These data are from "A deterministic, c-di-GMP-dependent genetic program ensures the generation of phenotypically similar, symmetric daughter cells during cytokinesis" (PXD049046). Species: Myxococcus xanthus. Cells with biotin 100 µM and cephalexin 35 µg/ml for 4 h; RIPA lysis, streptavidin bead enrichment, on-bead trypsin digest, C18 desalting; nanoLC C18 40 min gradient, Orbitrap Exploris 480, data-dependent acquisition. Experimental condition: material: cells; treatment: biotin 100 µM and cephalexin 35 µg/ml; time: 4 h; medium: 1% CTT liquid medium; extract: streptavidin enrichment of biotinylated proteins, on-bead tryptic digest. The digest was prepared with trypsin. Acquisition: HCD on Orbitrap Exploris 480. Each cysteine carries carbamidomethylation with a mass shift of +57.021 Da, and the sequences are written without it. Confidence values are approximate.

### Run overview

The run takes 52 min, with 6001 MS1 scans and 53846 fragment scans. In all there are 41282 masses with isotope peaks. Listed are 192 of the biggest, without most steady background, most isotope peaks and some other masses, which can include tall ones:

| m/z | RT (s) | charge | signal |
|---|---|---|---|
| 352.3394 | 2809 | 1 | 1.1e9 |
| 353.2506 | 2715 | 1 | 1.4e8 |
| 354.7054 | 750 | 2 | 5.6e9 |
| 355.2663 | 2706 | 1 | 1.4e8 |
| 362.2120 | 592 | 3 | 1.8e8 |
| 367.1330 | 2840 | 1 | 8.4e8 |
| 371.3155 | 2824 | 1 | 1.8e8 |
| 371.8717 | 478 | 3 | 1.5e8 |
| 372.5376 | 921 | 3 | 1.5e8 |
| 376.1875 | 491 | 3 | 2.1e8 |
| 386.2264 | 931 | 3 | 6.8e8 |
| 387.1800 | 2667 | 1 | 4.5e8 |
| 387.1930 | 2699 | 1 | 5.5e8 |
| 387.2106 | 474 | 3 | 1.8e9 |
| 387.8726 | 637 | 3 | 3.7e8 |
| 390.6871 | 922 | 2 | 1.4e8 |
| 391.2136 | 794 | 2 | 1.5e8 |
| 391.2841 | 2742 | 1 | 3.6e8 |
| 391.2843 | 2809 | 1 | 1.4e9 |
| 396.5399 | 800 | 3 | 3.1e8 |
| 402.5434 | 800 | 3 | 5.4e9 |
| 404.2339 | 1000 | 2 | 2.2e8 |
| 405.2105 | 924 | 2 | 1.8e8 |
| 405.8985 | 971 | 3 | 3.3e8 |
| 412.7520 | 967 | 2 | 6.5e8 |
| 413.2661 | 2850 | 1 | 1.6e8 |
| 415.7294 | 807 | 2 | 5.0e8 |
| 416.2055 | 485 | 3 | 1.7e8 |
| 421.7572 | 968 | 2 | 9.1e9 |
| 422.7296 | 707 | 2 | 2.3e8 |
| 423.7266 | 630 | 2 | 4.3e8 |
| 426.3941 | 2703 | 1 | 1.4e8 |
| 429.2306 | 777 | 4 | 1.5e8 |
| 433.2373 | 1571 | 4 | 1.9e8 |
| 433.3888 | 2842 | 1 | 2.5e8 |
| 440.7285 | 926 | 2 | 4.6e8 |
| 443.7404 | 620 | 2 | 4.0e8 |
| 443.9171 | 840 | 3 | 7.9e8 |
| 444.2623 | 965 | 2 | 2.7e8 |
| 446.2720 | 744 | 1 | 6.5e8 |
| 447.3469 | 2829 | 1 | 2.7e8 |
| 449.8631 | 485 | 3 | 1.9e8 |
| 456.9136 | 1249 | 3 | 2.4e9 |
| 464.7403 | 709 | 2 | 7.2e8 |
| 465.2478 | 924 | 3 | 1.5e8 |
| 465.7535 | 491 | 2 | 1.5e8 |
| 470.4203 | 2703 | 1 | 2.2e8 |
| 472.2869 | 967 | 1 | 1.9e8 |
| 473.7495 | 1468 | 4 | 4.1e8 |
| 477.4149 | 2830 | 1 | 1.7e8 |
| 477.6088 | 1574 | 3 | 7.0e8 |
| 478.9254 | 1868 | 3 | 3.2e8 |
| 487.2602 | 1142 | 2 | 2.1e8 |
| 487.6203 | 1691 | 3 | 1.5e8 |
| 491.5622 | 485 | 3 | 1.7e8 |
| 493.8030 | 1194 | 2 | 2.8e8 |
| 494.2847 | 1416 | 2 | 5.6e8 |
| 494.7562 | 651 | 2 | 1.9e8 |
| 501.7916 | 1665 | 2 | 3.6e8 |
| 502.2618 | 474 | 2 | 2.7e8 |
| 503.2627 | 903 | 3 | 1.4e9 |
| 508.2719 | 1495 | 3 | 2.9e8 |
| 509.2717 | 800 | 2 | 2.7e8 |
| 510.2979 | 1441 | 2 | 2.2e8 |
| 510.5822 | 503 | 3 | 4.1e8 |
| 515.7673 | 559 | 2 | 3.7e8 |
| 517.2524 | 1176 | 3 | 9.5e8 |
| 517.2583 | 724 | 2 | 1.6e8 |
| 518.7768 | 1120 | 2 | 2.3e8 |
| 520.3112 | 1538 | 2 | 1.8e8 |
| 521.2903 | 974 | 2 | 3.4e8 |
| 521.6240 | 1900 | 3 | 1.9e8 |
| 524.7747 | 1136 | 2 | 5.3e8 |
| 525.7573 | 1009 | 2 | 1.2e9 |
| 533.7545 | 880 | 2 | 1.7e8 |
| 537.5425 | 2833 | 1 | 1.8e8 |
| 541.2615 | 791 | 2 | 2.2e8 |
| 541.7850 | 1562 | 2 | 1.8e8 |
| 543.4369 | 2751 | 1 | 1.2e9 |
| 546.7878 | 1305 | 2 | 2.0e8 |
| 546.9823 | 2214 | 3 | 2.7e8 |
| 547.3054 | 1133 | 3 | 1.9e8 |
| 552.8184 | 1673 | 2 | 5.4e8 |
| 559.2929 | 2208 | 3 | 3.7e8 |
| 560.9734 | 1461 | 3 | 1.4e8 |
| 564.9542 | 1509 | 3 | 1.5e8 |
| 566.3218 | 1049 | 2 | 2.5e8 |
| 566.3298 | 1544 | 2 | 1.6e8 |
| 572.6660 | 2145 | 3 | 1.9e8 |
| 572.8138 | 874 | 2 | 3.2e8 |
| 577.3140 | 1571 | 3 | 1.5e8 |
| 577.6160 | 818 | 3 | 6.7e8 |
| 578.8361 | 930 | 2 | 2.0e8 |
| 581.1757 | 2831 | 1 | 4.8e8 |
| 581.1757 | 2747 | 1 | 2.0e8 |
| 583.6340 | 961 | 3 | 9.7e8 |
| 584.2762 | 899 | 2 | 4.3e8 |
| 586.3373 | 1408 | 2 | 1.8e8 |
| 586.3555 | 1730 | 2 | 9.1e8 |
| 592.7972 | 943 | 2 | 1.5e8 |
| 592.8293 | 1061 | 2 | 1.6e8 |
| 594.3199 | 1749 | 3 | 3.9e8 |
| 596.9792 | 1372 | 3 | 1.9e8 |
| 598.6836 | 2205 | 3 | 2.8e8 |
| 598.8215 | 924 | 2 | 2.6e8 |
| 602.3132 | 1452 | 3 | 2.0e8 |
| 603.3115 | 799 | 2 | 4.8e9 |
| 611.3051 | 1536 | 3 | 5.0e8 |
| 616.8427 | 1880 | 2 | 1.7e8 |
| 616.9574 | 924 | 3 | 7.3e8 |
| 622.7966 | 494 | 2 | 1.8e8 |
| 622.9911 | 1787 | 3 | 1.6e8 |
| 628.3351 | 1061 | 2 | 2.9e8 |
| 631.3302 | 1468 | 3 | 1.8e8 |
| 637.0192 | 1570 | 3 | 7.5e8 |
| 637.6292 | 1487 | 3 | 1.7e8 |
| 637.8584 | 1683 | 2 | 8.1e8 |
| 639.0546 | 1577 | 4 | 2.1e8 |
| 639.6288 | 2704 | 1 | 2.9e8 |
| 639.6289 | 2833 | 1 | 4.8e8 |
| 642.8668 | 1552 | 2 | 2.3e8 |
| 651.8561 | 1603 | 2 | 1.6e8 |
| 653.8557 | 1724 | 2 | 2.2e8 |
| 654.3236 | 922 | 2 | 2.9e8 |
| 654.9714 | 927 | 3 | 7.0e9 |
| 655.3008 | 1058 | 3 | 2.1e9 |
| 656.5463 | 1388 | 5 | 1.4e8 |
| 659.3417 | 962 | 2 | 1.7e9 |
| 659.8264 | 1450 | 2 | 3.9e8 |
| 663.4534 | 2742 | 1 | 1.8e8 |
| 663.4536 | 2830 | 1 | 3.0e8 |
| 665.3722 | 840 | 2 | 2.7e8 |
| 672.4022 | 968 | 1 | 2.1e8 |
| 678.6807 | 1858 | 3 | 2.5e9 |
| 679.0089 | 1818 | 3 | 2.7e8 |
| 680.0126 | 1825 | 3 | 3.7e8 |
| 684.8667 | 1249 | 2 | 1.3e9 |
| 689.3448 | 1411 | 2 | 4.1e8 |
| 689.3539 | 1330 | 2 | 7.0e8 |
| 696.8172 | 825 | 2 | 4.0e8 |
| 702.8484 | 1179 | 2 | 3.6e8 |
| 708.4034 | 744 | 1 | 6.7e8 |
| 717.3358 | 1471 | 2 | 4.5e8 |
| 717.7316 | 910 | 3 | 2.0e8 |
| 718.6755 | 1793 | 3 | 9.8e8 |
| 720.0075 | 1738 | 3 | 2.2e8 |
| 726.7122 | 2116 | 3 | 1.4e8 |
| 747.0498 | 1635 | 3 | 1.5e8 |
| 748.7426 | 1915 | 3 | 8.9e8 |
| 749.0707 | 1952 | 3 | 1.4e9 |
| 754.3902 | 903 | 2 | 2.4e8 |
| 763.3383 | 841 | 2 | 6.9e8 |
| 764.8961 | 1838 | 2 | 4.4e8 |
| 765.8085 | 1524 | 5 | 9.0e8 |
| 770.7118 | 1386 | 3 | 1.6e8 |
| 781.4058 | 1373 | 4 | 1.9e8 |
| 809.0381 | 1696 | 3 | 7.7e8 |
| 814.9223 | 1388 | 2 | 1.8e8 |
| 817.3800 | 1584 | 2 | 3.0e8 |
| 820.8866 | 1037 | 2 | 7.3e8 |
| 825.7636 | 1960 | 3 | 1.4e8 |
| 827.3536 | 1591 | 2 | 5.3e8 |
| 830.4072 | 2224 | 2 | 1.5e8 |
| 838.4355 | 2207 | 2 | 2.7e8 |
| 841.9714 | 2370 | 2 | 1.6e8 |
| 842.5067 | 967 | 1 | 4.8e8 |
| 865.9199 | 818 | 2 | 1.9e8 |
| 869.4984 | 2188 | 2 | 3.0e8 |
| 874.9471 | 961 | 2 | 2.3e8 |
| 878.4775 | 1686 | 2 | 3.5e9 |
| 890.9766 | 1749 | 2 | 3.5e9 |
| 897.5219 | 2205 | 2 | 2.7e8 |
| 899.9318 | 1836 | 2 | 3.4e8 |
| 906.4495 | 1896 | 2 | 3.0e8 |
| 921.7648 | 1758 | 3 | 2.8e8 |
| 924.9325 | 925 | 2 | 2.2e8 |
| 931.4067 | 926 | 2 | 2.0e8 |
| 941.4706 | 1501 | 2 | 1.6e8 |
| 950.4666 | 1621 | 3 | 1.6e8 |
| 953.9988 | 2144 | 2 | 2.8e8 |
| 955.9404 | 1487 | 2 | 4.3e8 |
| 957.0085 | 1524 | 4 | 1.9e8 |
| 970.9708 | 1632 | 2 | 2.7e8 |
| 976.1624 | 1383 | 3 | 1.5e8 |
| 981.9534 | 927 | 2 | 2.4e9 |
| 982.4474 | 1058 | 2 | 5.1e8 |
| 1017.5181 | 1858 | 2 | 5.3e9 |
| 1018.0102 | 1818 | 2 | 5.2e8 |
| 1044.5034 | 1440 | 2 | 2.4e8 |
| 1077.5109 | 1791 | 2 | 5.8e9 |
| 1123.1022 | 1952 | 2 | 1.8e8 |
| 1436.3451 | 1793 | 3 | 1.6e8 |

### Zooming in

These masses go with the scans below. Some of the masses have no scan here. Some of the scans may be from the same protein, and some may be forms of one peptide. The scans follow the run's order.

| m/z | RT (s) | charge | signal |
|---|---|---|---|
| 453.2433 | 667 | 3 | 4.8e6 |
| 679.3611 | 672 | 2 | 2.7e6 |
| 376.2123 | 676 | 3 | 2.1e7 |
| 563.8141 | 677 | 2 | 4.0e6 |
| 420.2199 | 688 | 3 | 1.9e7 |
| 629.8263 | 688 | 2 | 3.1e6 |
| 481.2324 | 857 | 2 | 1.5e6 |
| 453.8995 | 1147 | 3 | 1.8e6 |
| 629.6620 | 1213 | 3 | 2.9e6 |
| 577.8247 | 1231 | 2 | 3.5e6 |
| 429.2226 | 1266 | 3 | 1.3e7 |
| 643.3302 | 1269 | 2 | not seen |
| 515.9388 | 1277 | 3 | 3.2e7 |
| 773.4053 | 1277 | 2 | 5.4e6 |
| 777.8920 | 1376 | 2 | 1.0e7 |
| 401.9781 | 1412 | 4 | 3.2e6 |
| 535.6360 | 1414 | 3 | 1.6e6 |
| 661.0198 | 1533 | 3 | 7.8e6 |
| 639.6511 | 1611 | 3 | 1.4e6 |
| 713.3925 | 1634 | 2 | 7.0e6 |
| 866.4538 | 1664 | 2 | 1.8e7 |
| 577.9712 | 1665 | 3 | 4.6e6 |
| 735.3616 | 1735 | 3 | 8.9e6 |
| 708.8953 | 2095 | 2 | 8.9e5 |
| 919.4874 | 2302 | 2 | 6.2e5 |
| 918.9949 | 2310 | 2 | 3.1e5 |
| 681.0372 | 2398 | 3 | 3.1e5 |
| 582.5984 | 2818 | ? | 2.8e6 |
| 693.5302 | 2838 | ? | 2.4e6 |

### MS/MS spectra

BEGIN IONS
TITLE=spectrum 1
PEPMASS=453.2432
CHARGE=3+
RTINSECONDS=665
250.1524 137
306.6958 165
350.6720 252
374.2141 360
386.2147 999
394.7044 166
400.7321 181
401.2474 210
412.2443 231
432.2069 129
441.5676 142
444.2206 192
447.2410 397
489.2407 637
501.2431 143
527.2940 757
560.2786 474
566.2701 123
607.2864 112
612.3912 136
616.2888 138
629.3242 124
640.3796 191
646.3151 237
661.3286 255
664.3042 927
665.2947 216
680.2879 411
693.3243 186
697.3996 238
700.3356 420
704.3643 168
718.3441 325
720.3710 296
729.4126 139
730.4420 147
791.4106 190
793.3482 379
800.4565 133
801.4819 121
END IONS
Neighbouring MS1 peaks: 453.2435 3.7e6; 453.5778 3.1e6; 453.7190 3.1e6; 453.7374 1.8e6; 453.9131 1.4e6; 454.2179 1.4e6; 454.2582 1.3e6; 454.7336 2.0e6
Peaks accounted for:
mz,ion
374.2141,y3
489.2407,y4
560.2786,y5
661.3286,y6
718.3441,y7
527.2940,b4
640.3796,b5
697.3996,b6
700.3356,y7-H2O
350.6720,y7-H2O++
447.2410,precursor-H2O+++
Candidate sequences:
1. LREQLGTADQAR (99%)

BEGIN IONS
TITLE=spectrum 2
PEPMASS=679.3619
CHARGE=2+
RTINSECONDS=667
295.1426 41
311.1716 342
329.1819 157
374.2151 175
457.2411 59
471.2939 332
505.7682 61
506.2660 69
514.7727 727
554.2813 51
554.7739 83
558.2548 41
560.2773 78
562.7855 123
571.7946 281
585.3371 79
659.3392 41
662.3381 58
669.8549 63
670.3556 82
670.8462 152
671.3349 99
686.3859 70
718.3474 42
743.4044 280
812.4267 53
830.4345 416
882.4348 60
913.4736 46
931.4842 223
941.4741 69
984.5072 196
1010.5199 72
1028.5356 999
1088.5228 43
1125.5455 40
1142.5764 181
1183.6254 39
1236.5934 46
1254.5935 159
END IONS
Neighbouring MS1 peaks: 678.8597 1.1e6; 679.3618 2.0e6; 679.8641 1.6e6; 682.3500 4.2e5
Same neutral mass as scan 1, in a different charge state and at about the same time. The peaks in common include scan 1's y3, y5 and y7.
Peaks accounted for:
mz,ion
374.2151,y3
560.2773,y5
718.3474,y7
1088.5228,y10
984.5072,b9
941.4741,y9-H2O
670.3556,precursor-H2O++
670.8462,precursor-NH3++
Candidate sequences:
1. LREQLGTADQAR (90%)
Looks chimeric with: LTNPTSGTNPQVK, charge 2, m/z 678.86; its peaks: b3 329.1819, y4 471.2939, y5 585.3371, b7 671.3349, y6 686.3859, y7 743.4044, y8 830.4345, y9 931.4842, y10 1028.5356, y11 1142.5764

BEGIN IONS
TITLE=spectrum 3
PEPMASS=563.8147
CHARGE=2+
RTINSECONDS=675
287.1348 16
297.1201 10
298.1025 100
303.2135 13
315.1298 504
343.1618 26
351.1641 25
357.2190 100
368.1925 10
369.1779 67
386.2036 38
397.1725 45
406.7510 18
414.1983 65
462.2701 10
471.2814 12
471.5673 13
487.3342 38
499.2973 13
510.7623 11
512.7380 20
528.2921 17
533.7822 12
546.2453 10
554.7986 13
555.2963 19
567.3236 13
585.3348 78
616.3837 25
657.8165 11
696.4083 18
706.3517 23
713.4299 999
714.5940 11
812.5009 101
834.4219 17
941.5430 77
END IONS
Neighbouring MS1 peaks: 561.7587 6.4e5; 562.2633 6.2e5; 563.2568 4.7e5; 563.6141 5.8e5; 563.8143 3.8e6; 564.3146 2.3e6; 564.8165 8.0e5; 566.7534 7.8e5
Peaks accounted for:
mz,ion
303.2135,y2
487.3342,y4
616.3837,y5
713.4299,y6
357.2190,y6++
812.5009,y7
406.7510,y7++
941.5430,y8
528.2921,y9++
315.1298,b3
414.1983,b4
696.4083,y6-NH3
462.2701,y8-H2O++
297.1201,b3-H2O
298.1025,b3-NH3
397.1725,b4-NH3
287.1348,a3
386.2036,a4
555.2963,precursor-NH3++
343.1618,int. NEV
567.3236,int. PEAIR
Candidate sequences:
1. ANEVPEAIRK (99%)

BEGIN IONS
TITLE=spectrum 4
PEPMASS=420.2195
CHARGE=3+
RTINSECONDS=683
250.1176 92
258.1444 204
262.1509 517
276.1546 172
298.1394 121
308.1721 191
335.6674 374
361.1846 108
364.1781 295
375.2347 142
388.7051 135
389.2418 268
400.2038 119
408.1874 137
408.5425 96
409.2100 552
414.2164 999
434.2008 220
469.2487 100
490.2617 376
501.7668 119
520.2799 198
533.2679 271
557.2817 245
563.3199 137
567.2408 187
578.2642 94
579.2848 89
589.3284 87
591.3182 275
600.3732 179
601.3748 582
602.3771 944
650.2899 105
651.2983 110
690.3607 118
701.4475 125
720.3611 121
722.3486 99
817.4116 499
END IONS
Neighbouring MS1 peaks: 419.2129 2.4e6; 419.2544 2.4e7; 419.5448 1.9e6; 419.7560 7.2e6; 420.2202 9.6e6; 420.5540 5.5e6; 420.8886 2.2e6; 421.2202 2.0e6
Peaks accounted for:
mz,ion
276.1546,y2
389.2418,y3
520.2799,y4
591.3182,y5
720.3611,y6
817.4116,y7
409.2100,y7++
501.7668,y9++
258.1444,y2-H2O
400.2038,y7-H2O++
557.2817,y10-NH3++
722.3486,b7-NH3
361.1846,b7-H2O++
414.2164,precursor-H2O+++
298.1394,int. PEA
Candidate sequences:
1. QQGKPEAMLEK (99%)

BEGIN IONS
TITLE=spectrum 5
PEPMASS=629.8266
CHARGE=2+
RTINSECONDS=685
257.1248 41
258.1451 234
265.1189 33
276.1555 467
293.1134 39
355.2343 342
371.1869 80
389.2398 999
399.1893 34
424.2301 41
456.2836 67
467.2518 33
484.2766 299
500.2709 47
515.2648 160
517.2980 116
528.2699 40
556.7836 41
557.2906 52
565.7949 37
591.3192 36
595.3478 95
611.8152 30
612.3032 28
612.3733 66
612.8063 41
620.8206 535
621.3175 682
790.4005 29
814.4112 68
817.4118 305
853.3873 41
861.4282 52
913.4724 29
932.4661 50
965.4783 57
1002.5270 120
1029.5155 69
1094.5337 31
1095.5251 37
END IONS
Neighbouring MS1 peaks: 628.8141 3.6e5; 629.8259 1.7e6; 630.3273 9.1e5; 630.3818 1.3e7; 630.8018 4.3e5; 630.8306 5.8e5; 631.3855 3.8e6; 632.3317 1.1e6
Same neutral mass as scan 4, at another charge and at about the same time. Recurring here: that scan's y2, y3, y5 and y7.
Peaks accounted for:
mz,ion
276.1555,y2
389.2398,y3
591.3192,y5
817.4118,y7
1002.5270,y9
565.7949,y10++
257.1248,b2
258.1451,y2-H2O
557.2906,y10-NH3++
424.2301,b4-H2O
853.3873,b8-NH3
965.4783,b9-H2O
1094.5337,b10-H2O
1095.5251,b10-NH3
620.8206,precursor-H2O++
621.3175,precursor-NH3++
Candidate sequences:
1. QQGKPEAMLEK (99%)

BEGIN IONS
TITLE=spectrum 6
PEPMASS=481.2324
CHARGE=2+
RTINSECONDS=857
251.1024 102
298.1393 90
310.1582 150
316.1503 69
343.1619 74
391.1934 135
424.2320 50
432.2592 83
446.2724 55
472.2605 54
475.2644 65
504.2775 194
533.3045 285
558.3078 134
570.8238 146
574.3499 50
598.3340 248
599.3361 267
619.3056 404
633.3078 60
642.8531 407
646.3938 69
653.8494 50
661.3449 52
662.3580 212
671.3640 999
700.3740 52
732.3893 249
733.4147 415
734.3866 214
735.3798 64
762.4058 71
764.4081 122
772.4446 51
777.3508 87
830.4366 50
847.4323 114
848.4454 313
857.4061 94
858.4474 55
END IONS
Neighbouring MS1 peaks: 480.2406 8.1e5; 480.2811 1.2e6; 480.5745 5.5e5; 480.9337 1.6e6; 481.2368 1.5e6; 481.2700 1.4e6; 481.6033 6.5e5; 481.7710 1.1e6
Peaks accounted for:
mz,ion
391.1934,y3
504.2775,y4
619.3056,y5
310.1582,y5++
732.3893,y6
343.1619,b3
Candidate sequences:
1. NDLDLTDR (99%)

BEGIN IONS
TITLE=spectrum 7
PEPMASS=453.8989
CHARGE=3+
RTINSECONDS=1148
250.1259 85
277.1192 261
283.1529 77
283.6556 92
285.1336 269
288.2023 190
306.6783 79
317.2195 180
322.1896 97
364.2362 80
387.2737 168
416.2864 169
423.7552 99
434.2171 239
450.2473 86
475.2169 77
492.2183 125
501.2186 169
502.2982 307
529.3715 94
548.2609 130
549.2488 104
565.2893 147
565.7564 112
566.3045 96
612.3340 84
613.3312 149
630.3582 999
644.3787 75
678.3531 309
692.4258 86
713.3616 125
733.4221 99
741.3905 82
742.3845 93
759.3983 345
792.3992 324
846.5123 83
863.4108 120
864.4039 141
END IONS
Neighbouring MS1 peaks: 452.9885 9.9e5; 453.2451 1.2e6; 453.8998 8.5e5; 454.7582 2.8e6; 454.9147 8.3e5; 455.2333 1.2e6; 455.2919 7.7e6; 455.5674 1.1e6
Peaks accounted for:
mz,ion
434.2171,y4
548.2609,y5
863.4108,y8
713.3616,b6
492.2183,y9-NH3++
565.7564,y10-NH3++
Candidate sequences:
1. LVFHTDVNGAMR (90%)

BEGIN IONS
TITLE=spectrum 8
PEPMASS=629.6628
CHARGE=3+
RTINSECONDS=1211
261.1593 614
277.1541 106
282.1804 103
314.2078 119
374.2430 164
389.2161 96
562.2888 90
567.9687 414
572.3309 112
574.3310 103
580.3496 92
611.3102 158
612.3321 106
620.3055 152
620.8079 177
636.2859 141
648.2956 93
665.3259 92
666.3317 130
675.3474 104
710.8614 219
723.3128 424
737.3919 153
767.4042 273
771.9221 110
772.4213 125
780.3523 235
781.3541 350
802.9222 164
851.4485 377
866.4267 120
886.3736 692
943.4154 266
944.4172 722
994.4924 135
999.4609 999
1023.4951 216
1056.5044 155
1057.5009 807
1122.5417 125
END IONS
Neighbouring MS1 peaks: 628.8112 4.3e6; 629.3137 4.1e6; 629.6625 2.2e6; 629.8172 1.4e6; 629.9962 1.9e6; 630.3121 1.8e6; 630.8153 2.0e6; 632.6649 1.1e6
Peaks accounted for:
mz,ion
574.3310,y5
737.3919,y6
994.4924,y8
1122.5417,y9
611.3102,y10++
675.3474,y11++
710.8614,y12++
767.4042,y13++
802.9222,y14++
851.4485,y15++
567.9687,y15+++
666.3317,y11-H2O++
282.1804,int. PAL
Candidate sequences:
1. ANPALAQVQQEYGDKVR (99%)
Looks chimeric with: TVIYDFEGNAK, charge 2, m/z 628.81; its peaks: b3 314.2078, y4 389.2161, y6 665.3259, y7 780.3523, y8 943.4154, y9 1056.5044

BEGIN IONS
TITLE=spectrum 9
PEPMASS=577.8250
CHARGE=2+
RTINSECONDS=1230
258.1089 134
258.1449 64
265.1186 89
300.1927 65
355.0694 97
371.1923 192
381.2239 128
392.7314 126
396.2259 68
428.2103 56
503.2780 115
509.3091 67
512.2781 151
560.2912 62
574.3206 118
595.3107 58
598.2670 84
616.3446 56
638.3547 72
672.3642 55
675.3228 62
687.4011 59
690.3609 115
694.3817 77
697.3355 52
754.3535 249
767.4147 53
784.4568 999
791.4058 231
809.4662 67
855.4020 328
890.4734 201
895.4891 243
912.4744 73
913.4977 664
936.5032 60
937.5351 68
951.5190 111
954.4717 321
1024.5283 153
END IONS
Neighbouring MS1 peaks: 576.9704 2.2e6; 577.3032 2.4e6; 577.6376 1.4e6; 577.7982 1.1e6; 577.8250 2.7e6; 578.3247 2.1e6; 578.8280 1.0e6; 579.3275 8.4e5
Peaks accounted for:
mz,ion
503.2780,y4
574.3206,y5
687.4011,y6
784.4568,y7
392.7314,y7++
913.4977,y8
371.1923,b3
258.1449,y2-H2O
895.4891,y8-H2O
1024.5283,y9-NH3
512.2781,y9-H2O++
258.1089,int. QE
396.2259,int. PLAN
428.2103,int. ANLE
509.3091,int. PLANL
638.3547,int. PLANLE
Candidate sequences:
1. LQEPLANLEK (99%)
Looks chimeric with: TVVTGVEM[Oxidation]FR, charge 2, m/z 577.80; its peaks: b3 300.1927, y4 598.2670, y5 697.3355, y6 754.3535, y7 855.4020, y8 954.4717

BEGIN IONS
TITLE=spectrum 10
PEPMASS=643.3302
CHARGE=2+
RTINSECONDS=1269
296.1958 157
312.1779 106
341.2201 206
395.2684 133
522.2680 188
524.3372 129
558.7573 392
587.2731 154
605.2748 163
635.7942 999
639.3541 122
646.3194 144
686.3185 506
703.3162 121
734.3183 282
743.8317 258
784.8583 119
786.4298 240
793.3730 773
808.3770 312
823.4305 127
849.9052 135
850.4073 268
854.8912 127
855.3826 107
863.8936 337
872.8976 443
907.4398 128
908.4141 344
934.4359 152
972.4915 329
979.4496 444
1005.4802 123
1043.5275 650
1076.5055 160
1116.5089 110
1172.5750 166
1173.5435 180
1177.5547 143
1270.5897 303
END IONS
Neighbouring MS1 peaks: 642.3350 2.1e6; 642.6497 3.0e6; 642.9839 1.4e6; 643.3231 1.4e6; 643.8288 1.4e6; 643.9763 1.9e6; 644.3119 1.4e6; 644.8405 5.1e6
Peaks accounted for:
mz,ion
312.1779,y2
524.3372,y4
639.3541,y5
786.4298,y6
972.4915,y8
1043.5275,y9
522.2680,y9++
1172.5750,y10
Candidate sequences:
1. IEAGEFDLVHR (99%)

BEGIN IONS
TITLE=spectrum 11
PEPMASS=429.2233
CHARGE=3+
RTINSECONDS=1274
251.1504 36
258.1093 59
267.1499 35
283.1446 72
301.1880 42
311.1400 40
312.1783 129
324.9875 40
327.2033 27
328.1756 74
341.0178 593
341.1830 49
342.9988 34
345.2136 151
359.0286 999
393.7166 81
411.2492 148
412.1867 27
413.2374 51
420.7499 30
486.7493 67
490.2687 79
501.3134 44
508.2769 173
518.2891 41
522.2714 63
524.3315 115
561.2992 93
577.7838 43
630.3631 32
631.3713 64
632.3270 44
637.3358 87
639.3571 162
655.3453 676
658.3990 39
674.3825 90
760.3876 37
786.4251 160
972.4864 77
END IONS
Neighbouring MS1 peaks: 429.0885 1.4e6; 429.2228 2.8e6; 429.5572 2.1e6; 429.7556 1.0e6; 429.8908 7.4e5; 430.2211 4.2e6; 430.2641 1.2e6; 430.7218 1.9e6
The same neutral mass as scan 10, in a different charge state and at about the same time. Recurring here: that scan's y2, y4, y5, y6, y8 and y9++.
Peaks accounted for:
mz,ion
312.1783,y2
411.2492,y3
524.3315,y4
639.3571,y5
786.4251,y6
393.7166,y6++
972.4864,y8
486.7493,y8++
522.2714,y9++
577.7838,y10-H2O++
258.1093,int. EAG
Candidate sequences:
1. IEAGEFDLVHR (99%)

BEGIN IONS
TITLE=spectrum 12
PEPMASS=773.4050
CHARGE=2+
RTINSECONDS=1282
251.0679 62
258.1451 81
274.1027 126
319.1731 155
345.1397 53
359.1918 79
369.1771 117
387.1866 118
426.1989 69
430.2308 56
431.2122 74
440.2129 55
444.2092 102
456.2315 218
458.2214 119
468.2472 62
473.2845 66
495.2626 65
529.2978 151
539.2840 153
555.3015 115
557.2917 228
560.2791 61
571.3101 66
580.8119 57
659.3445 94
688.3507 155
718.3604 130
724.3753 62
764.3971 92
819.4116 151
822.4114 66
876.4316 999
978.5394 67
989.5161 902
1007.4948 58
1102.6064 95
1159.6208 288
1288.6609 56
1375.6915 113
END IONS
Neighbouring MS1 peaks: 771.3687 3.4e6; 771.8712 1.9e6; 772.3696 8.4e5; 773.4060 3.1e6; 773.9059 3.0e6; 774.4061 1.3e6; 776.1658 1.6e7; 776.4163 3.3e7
Peaks accounted for:
mz,ion
319.1731,y3
456.2315,y4
555.3015,y5
718.3604,y6
819.4116,y7
876.4316,y8
989.5161,y9
495.2626,y9++
1102.6064,y10
1159.6208,y11
1288.6609,y12
1375.6915,y13
688.3507,y13++
258.1451,b3
387.1866,b4
444.2092,b5
557.2917,b6
571.3101,y11-H2O++
369.1771,b4-H2O
426.1989,b5-H2O
539.2840,b6-H2O
359.1918,a4
529.2978,a6
764.3971,precursor-H2O++
274.1027,int. SEG
345.1397,int. ASEG
Candidate sequences:
1. VASEGIIGTYVHSGR (99%)

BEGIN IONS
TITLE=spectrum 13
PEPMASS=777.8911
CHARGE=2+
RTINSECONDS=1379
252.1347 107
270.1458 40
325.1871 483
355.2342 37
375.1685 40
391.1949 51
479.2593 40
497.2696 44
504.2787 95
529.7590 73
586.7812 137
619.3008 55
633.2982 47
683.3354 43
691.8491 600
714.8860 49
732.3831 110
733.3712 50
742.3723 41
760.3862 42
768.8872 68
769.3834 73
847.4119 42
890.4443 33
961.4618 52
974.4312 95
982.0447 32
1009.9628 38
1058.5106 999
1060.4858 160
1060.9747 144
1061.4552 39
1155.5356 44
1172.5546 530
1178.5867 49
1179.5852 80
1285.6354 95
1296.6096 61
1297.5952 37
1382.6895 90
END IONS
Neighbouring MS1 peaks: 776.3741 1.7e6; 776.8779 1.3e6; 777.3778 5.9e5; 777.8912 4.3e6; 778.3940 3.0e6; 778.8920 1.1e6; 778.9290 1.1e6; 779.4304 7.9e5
Relative to scan 6, this peptide measures about 593.32 Da heavier. Shared peaks include that scan's y3, y4, y5 and y6.
Peaks accounted for:
mz,ion
391.1949,y3
504.2787,y4
619.3008,y5
732.3831,y6
847.4119,y7
961.4618,y8
1058.5106,y9
529.7590,y9++
1172.5546,y10
586.7812,y10++
1285.6354,y11
1382.6895,y12
691.8491,y12++
742.3723,y13++
270.1458,b3
497.2696,b5
1155.5356,y10-NH3
683.3354,y12-NH3++
733.3712,y13-H2O++
252.1347,b3-H2O
479.2593,b5-H2O
768.8872,precursor-H2O++
769.3834,precursor-NH3++
325.1871,int. PIN
Candidate sequences:
1. ATPINPNDLDLTDR (99%)

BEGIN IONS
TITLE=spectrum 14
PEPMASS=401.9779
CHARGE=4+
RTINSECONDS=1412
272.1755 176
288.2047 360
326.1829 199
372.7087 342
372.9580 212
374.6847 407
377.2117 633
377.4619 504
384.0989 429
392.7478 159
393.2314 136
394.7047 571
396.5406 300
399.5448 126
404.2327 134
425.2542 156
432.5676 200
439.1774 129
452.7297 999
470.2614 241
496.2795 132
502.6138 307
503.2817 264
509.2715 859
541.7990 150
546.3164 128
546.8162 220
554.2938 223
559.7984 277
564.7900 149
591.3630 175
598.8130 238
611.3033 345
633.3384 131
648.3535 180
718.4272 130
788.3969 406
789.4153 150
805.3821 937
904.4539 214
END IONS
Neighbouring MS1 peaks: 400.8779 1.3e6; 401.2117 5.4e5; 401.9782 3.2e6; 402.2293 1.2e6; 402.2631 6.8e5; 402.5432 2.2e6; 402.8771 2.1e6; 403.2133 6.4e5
Peaks accounted for:
mz,ion
326.1829,y3
425.2542,y4
554.2938,y5
394.7047,y7++
598.8130,y11++
399.5448,y11+++
648.3535,y12++
432.5676,y12+++
470.2614,y13+++
502.6138,y14+++
377.2117,y14++++
633.3384,int. PHEVLG
377.4619,y14++++ iso1
Candidate sequences:
1. VPLVGHTIPHEVLGH (99%)

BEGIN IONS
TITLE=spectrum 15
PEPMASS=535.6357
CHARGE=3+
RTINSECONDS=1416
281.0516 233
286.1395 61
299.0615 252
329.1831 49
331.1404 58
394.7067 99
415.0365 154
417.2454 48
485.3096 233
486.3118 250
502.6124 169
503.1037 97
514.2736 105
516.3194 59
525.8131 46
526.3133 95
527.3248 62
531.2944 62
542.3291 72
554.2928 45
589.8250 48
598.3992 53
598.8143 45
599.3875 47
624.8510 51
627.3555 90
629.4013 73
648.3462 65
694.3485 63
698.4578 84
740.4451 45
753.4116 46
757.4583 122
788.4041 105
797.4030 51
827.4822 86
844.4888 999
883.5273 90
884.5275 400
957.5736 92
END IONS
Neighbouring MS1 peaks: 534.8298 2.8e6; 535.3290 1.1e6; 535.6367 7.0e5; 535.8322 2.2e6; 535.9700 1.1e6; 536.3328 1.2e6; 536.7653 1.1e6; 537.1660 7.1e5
The same neutral mass as scan 14, at another charge and at about the same time. The peaks in common include that scan's y5, y7++, y11++, y12++ and y14+++.
Peaks accounted for:
mz,ion
554.2928,y5
788.4041,y7
394.7067,y7++
598.8143,y11++
648.3462,y12++
753.4116,y14++
502.6124,y14+++
Candidate sequences:
1. VPLVGHTIPHEVLGH (80%)

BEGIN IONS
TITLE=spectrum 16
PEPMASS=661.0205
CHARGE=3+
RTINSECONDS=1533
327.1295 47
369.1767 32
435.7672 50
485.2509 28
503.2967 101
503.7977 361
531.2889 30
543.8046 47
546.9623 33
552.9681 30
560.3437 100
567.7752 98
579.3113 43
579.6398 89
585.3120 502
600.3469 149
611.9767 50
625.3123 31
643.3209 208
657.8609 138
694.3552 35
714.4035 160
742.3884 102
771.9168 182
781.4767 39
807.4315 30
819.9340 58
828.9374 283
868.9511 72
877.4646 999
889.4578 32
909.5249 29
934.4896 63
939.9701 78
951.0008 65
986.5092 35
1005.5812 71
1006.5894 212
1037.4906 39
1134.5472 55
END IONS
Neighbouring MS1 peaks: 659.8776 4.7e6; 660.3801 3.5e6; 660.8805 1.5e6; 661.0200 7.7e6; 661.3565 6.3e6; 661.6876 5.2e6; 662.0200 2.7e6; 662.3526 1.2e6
Peaks accounted for:
mz,ion
435.7672,y7++
543.8046,y9++
600.3469,y10++
657.8609,y11++
714.4035,y12++
771.9168,y13++
828.9374,y14++
877.4646,y15++
585.3120,y15+++
934.4896,y16++
819.9340,y14-H2O++
868.9511,y15-NH3++
625.3123,b11-H2O++
327.1295,int. PND
Candidate sequences:
1. INPNDLDLTDRVVNINR (99%)

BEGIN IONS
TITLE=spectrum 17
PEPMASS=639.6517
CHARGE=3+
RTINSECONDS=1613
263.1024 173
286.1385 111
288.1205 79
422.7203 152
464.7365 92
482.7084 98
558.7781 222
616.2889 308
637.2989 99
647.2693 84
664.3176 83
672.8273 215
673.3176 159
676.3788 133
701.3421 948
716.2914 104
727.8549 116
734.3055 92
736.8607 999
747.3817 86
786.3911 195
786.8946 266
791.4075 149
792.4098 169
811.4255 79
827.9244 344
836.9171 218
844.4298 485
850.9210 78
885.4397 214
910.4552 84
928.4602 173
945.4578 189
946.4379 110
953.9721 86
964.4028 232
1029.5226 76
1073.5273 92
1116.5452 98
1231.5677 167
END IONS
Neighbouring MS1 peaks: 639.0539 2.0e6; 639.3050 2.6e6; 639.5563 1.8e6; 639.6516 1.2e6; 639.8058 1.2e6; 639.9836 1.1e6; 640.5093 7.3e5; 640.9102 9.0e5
Peaks accounted for:
mz,ion
747.3817,y6
844.4298,y7
422.7203,y7++
792.4098,y13++
827.9244,y14++
885.4397,y15++
263.1024,b2
701.3421,b6
945.4578,b8
1073.5273,b9
Candidate sequences:
1. FDANRPPFQPGSELWR (90%)
Looks chimeric with: VADTMESFTVAGIDSTHDEMLRK, charge 4, m/z 639.05; its peaks: b3 286.1385, b6 647.2693, y5 676.3788, b7 734.3055, y6 791.4075, y8 1029.5226, y9 1116.5452, y10 1231.5677

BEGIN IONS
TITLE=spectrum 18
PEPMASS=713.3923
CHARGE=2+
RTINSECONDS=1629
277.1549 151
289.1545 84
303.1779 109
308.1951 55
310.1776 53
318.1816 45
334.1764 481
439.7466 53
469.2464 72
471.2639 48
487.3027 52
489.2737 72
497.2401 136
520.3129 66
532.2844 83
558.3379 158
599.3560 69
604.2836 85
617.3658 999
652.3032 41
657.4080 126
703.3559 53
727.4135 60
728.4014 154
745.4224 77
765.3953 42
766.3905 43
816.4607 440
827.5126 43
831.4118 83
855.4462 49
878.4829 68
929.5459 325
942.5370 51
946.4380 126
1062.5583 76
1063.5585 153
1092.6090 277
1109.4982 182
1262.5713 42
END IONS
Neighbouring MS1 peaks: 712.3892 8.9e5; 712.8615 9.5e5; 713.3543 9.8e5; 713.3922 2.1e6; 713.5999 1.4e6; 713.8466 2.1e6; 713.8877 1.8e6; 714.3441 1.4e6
Peaks accounted for:
mz,ion
310.1776,y2
520.3129,y4
617.3658,y5
745.4224,y6
816.4607,y7
929.5459,y8
1092.6090,y9
334.1764,b3
497.2401,b4
728.4014,y6-NH3
469.2464,a4
277.1549,int. YL
308.1951,int. PPL
471.2639,int. PPLY
Candidate sequences:
1. GYLYIAQPPLYK (99%)

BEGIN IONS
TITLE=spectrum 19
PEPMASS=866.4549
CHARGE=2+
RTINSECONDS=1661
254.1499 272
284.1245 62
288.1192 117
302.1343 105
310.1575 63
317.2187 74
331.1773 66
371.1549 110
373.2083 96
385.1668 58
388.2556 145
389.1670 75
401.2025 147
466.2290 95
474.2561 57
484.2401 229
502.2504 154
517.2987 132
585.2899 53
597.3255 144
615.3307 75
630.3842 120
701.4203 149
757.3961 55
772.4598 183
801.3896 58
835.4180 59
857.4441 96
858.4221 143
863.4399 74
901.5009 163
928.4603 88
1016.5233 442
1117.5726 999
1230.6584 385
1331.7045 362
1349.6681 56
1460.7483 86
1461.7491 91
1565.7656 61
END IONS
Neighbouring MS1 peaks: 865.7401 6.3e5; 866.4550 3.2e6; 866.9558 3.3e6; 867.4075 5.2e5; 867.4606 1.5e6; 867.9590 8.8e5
Peaks accounted for:
mz,ion
317.2187,y3
388.2556,y4
517.2987,y5
630.3842,y6
701.4203,y7
772.4598,y8
901.5009,y9
1016.5233,y10
1117.5726,y11
1230.6584,y12
1331.7045,y13
1460.7483,y14
401.2025,b4
502.2504,b5
615.3307,b6
757.3961,y15-H2O++
254.1499,b3-H2O
484.2401,b5-H2O
597.3255,b6-H2O
373.2083,a4
474.2561,a5
857.4441,precursor-H2O++
284.1245,int. AET-H2O
288.1192,int. SAE
302.1343,int. AET
389.1670,int. SAET
1461.7491,y14 iso1
Candidate sequences:
1. LSAETLTDEAALEAAVK (99%)

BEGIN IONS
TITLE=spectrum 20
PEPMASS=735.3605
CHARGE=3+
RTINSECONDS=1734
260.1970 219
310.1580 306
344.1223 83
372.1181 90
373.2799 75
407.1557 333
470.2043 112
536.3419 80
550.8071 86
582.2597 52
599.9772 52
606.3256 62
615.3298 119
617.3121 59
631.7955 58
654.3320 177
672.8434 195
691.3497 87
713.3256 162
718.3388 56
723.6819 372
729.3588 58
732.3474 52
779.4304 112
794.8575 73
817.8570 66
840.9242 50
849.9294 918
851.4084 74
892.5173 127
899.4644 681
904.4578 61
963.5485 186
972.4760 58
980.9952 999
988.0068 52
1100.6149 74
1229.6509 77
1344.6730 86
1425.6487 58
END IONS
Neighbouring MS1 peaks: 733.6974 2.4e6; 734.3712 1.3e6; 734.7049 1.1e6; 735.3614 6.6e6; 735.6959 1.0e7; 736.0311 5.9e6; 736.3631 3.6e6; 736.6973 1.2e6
Peaks accounted for:
mz,ion
260.1970,y2
373.2799,y3
536.3419,y4
779.4304,y6
892.5173,y7
963.5485,y8
1100.6149,y9
550.8071,y9++
1229.6509,y10
615.3298,y10++
1344.6730,y11
672.8434,y11++
849.9294,y12++
899.4644,y13++
599.9772,y13+++
980.9952,y14++
654.3320,y14+++
407.1557,b3
1425.6487,b10
713.3256,b10++
606.3256,y10-H2O++
840.9242,y12-H2O++
972.4760,y14-NH3++
729.3588,precursor-H2O+++
470.2043,int. K[Biotin]D
617.3121,int. YVK[Biotin]
Candidate sequences:
1. DQYVK[Biotin]DEHALNEYLLK (90%)

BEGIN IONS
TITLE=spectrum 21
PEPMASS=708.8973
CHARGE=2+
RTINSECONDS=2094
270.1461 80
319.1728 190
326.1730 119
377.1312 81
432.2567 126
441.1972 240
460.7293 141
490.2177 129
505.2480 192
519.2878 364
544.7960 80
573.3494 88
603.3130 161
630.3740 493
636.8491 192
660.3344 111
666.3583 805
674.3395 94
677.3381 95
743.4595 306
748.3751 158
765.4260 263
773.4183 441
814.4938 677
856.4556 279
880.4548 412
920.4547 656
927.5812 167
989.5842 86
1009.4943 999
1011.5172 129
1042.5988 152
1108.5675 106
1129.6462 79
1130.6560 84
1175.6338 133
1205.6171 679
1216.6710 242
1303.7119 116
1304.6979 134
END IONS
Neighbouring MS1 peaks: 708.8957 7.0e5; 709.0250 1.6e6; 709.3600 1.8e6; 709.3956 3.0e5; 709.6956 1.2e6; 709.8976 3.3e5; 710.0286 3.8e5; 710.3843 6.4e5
Peaks accounted for:
mz,ion
573.3494,y4
630.3740,y5
743.4595,y6
814.4938,y7
927.5812,y8
1042.5988,y9
1129.6462,y10
1216.6710,y11
1303.7119,y12
490.2177,b5
674.3395,b7
270.1461,b3-H2O
377.1312,int. SSSD
1130.6560,y10 iso1
Candidate sequences:
1. LSSSDIALGWLVR (99%)

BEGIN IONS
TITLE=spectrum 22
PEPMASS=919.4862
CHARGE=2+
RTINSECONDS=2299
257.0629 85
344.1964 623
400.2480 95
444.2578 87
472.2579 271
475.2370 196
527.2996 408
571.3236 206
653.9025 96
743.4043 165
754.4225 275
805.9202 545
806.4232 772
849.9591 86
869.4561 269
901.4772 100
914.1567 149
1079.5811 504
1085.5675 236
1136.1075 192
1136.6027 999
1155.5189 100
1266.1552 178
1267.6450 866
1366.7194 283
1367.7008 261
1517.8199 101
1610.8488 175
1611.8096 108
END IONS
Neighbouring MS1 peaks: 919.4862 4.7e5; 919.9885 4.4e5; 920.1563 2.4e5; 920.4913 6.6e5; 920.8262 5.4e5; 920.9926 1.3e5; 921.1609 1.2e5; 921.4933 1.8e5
Peaks accounted for:
mz,ion
527.2996,y4
754.4225,y7
869.4561,y8
1079.5811,y10
1136.6027,y11
1267.6450,y12
1366.7194,y13
1610.8488,y15
805.9202,y15++
472.2579,b5
571.3236,b6
444.2578,a5
344.1964,int. VPF
475.2370,int. PFVM
806.4232,y15++ iso1
Candidate sequences:
1. AGVPFVMGPLN[Deamidated]GGLPWPK (90%)

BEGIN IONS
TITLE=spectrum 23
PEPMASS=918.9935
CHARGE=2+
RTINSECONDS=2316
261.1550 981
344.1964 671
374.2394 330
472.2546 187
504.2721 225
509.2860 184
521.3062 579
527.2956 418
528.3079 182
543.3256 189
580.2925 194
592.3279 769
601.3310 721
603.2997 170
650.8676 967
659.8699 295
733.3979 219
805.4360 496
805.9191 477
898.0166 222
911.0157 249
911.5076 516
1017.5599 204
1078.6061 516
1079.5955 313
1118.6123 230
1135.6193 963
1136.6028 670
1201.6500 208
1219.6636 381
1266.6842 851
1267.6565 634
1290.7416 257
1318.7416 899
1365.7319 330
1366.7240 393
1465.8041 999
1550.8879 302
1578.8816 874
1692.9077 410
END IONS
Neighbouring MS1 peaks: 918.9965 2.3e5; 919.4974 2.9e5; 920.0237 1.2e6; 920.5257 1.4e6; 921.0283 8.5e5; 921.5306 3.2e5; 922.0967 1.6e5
Against scan 22, the neutral mass is about 0.99 Da lighter. The peaks in common include scan 22's b5 and y4. Moved by the same mass, divided by the ion's charge: that scan's y10 to 1078.6061, y11 to 1135.6193, y12 to 1266.6842, y13 to 1365.7319, y15++ to 805.4360.
Peaks accounted for:
mz,ion
527.2956,y4
1078.6061,y10
1135.6193,y11
1266.6842,y12
1365.7319,y13
805.4360,y15++
472.2546,b5
509.2860,y4-H2O
1118.6123,y11-NH3
344.1964,int. VPF
1366.7240,y13 iso1
Candidate sequences:
1. AGVPFVMGPLNGGLPWPK (90%)

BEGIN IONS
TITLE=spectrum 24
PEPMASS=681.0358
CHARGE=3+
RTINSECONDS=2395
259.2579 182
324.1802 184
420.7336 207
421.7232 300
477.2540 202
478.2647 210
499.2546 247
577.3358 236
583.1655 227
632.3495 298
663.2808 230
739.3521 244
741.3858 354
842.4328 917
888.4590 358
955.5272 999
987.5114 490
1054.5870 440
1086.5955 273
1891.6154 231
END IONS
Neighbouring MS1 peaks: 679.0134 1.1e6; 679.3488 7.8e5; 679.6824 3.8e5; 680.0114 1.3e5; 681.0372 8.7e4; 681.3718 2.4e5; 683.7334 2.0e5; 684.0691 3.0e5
Peaks accounted for:
mz,ion
499.2546,y5
741.3858,y7
842.4328,y8
421.7232,y8++
955.5272,y9
478.2647,y9++
1054.5870,y10
577.3358,y11++
888.4590,b8
987.5114,b9
1086.5955,b10
Candidate sequences:
1. FPGKDTLEVVLTELHAGSK (90%)

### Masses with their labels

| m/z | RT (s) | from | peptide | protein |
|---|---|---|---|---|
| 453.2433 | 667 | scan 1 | LREQLGTADQAR | histidine kinase (Q1CZ19) |
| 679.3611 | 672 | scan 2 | LREQLGTADQAR | histidine kinase (Q1CZ19) |
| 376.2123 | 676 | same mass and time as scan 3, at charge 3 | ANEVPEAIRK | rpsE |
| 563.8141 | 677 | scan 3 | ANEVPEAIRK | rpsE |
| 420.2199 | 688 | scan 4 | QQGKPEAMLEK | tsf |
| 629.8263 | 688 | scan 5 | QQGKPEAMLEK | tsf |
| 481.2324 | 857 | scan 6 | NDLDLTDR | rpsE |
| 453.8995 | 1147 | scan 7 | LVFHTDVNGAMR | gyrB |
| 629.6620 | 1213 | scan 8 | ANPALAQVQQEYGDKVR | Lipoprotein (Q1D2K1) |
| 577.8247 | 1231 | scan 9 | LQEPLANLEK | Lipoprotein (Q1D2K1) |
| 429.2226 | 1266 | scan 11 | IEAGEFDLVHR | Glycosyl transferase family 1 (A0AAE6G7G7) |
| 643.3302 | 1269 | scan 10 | IEAGEFDLVHR | Glycosyl transferase family 1 (A0AAE6G7G7) |
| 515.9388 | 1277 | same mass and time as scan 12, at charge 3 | VASEGIIGTYVHSGR | tsf |
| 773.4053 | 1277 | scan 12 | VASEGIIGTYVHSGR | tsf |
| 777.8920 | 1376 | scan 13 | ATPINPNDLDLTDR | rpsE |
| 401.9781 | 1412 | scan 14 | VPLVGHTIPHEVLGH | rpsE |
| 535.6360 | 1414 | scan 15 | VPLVGHTIPHEVLGH (uncertain) | rpsE, if the peptide is right |
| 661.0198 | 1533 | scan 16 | INPNDLDLTDRVVNINR | rpsE |
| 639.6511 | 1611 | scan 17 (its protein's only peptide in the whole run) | FDANRPPFQPGSELWR | FAD-binding domain protein (Q1D4E6) (rests on one peptide) |
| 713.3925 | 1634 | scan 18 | GYLYIAQPPLYK | gyrB |
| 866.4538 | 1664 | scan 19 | LSAETLTDEAALEAAVK | gyrB |
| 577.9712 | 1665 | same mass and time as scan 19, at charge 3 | LSAETLTDEAALEAAVK | gyrB |
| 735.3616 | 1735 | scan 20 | DQYVK[Biotin]DEHALNEYLLK | gyrB |
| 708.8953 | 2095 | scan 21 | LSSSDIALGWLVR | histidine kinase (Q1CZ19) |
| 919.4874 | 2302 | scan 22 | AGVPFVMGPLN[Deamidated]GGLPWPK | Glycosyl transferase family 1 (A0AAE6G7G7) |
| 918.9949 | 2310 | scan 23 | AGVPFVMGPLNGGLPWPK | Glycosyl transferase family 1 (A0AAE6G7G7) |
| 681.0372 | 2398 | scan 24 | FPGKDTLEVVLTELHAGSK | gyrB |
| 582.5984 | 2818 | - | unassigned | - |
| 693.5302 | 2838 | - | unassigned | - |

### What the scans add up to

- Scans 1, 2 and 21: 2 peptides of histidine kinase (MXAN_6223, Q1CZ19). These scans cover residues 5-17 and 287-298 of its 427 residues.
- Scans 3, 6, 13, 14 and 16: 5 peptides of Small ribosomal subunit protein uS5 (rpsE, Q1D758). These scans cover residues 2-21, 54-63 and 75-89 of its 173 residues. Scan 15 may belong here too.
- Scans 4, 5 and 12: 2 peptides of Elongation factor Ts (tsf, Q1D1I0). These scans cover residues 56-70 and 132-142 of its 217 residues.
- Scans 7, 18, 19, 20 and 24: 5 peptides of DNA gyrase subunit B (gyrB, Q1DFM8). These scans cover residues 98-116, 537-548, 555-570, 625-641 and 673-684 of its 815 residues.
- Scans 8 and 9: 2 peptides of Lipoprotein (MXAN_4966, Q1D2K1). These scans cover residues 65-74 and 222-238 of its 361 residues.
- Scans 10, 11, 22 and 23: 2 peptides of Glycosyl transferase family 1 (BHS09_37230, A0AAE6G7G7). These scans cover residues 115-125 and 144-161 of its 435 residues.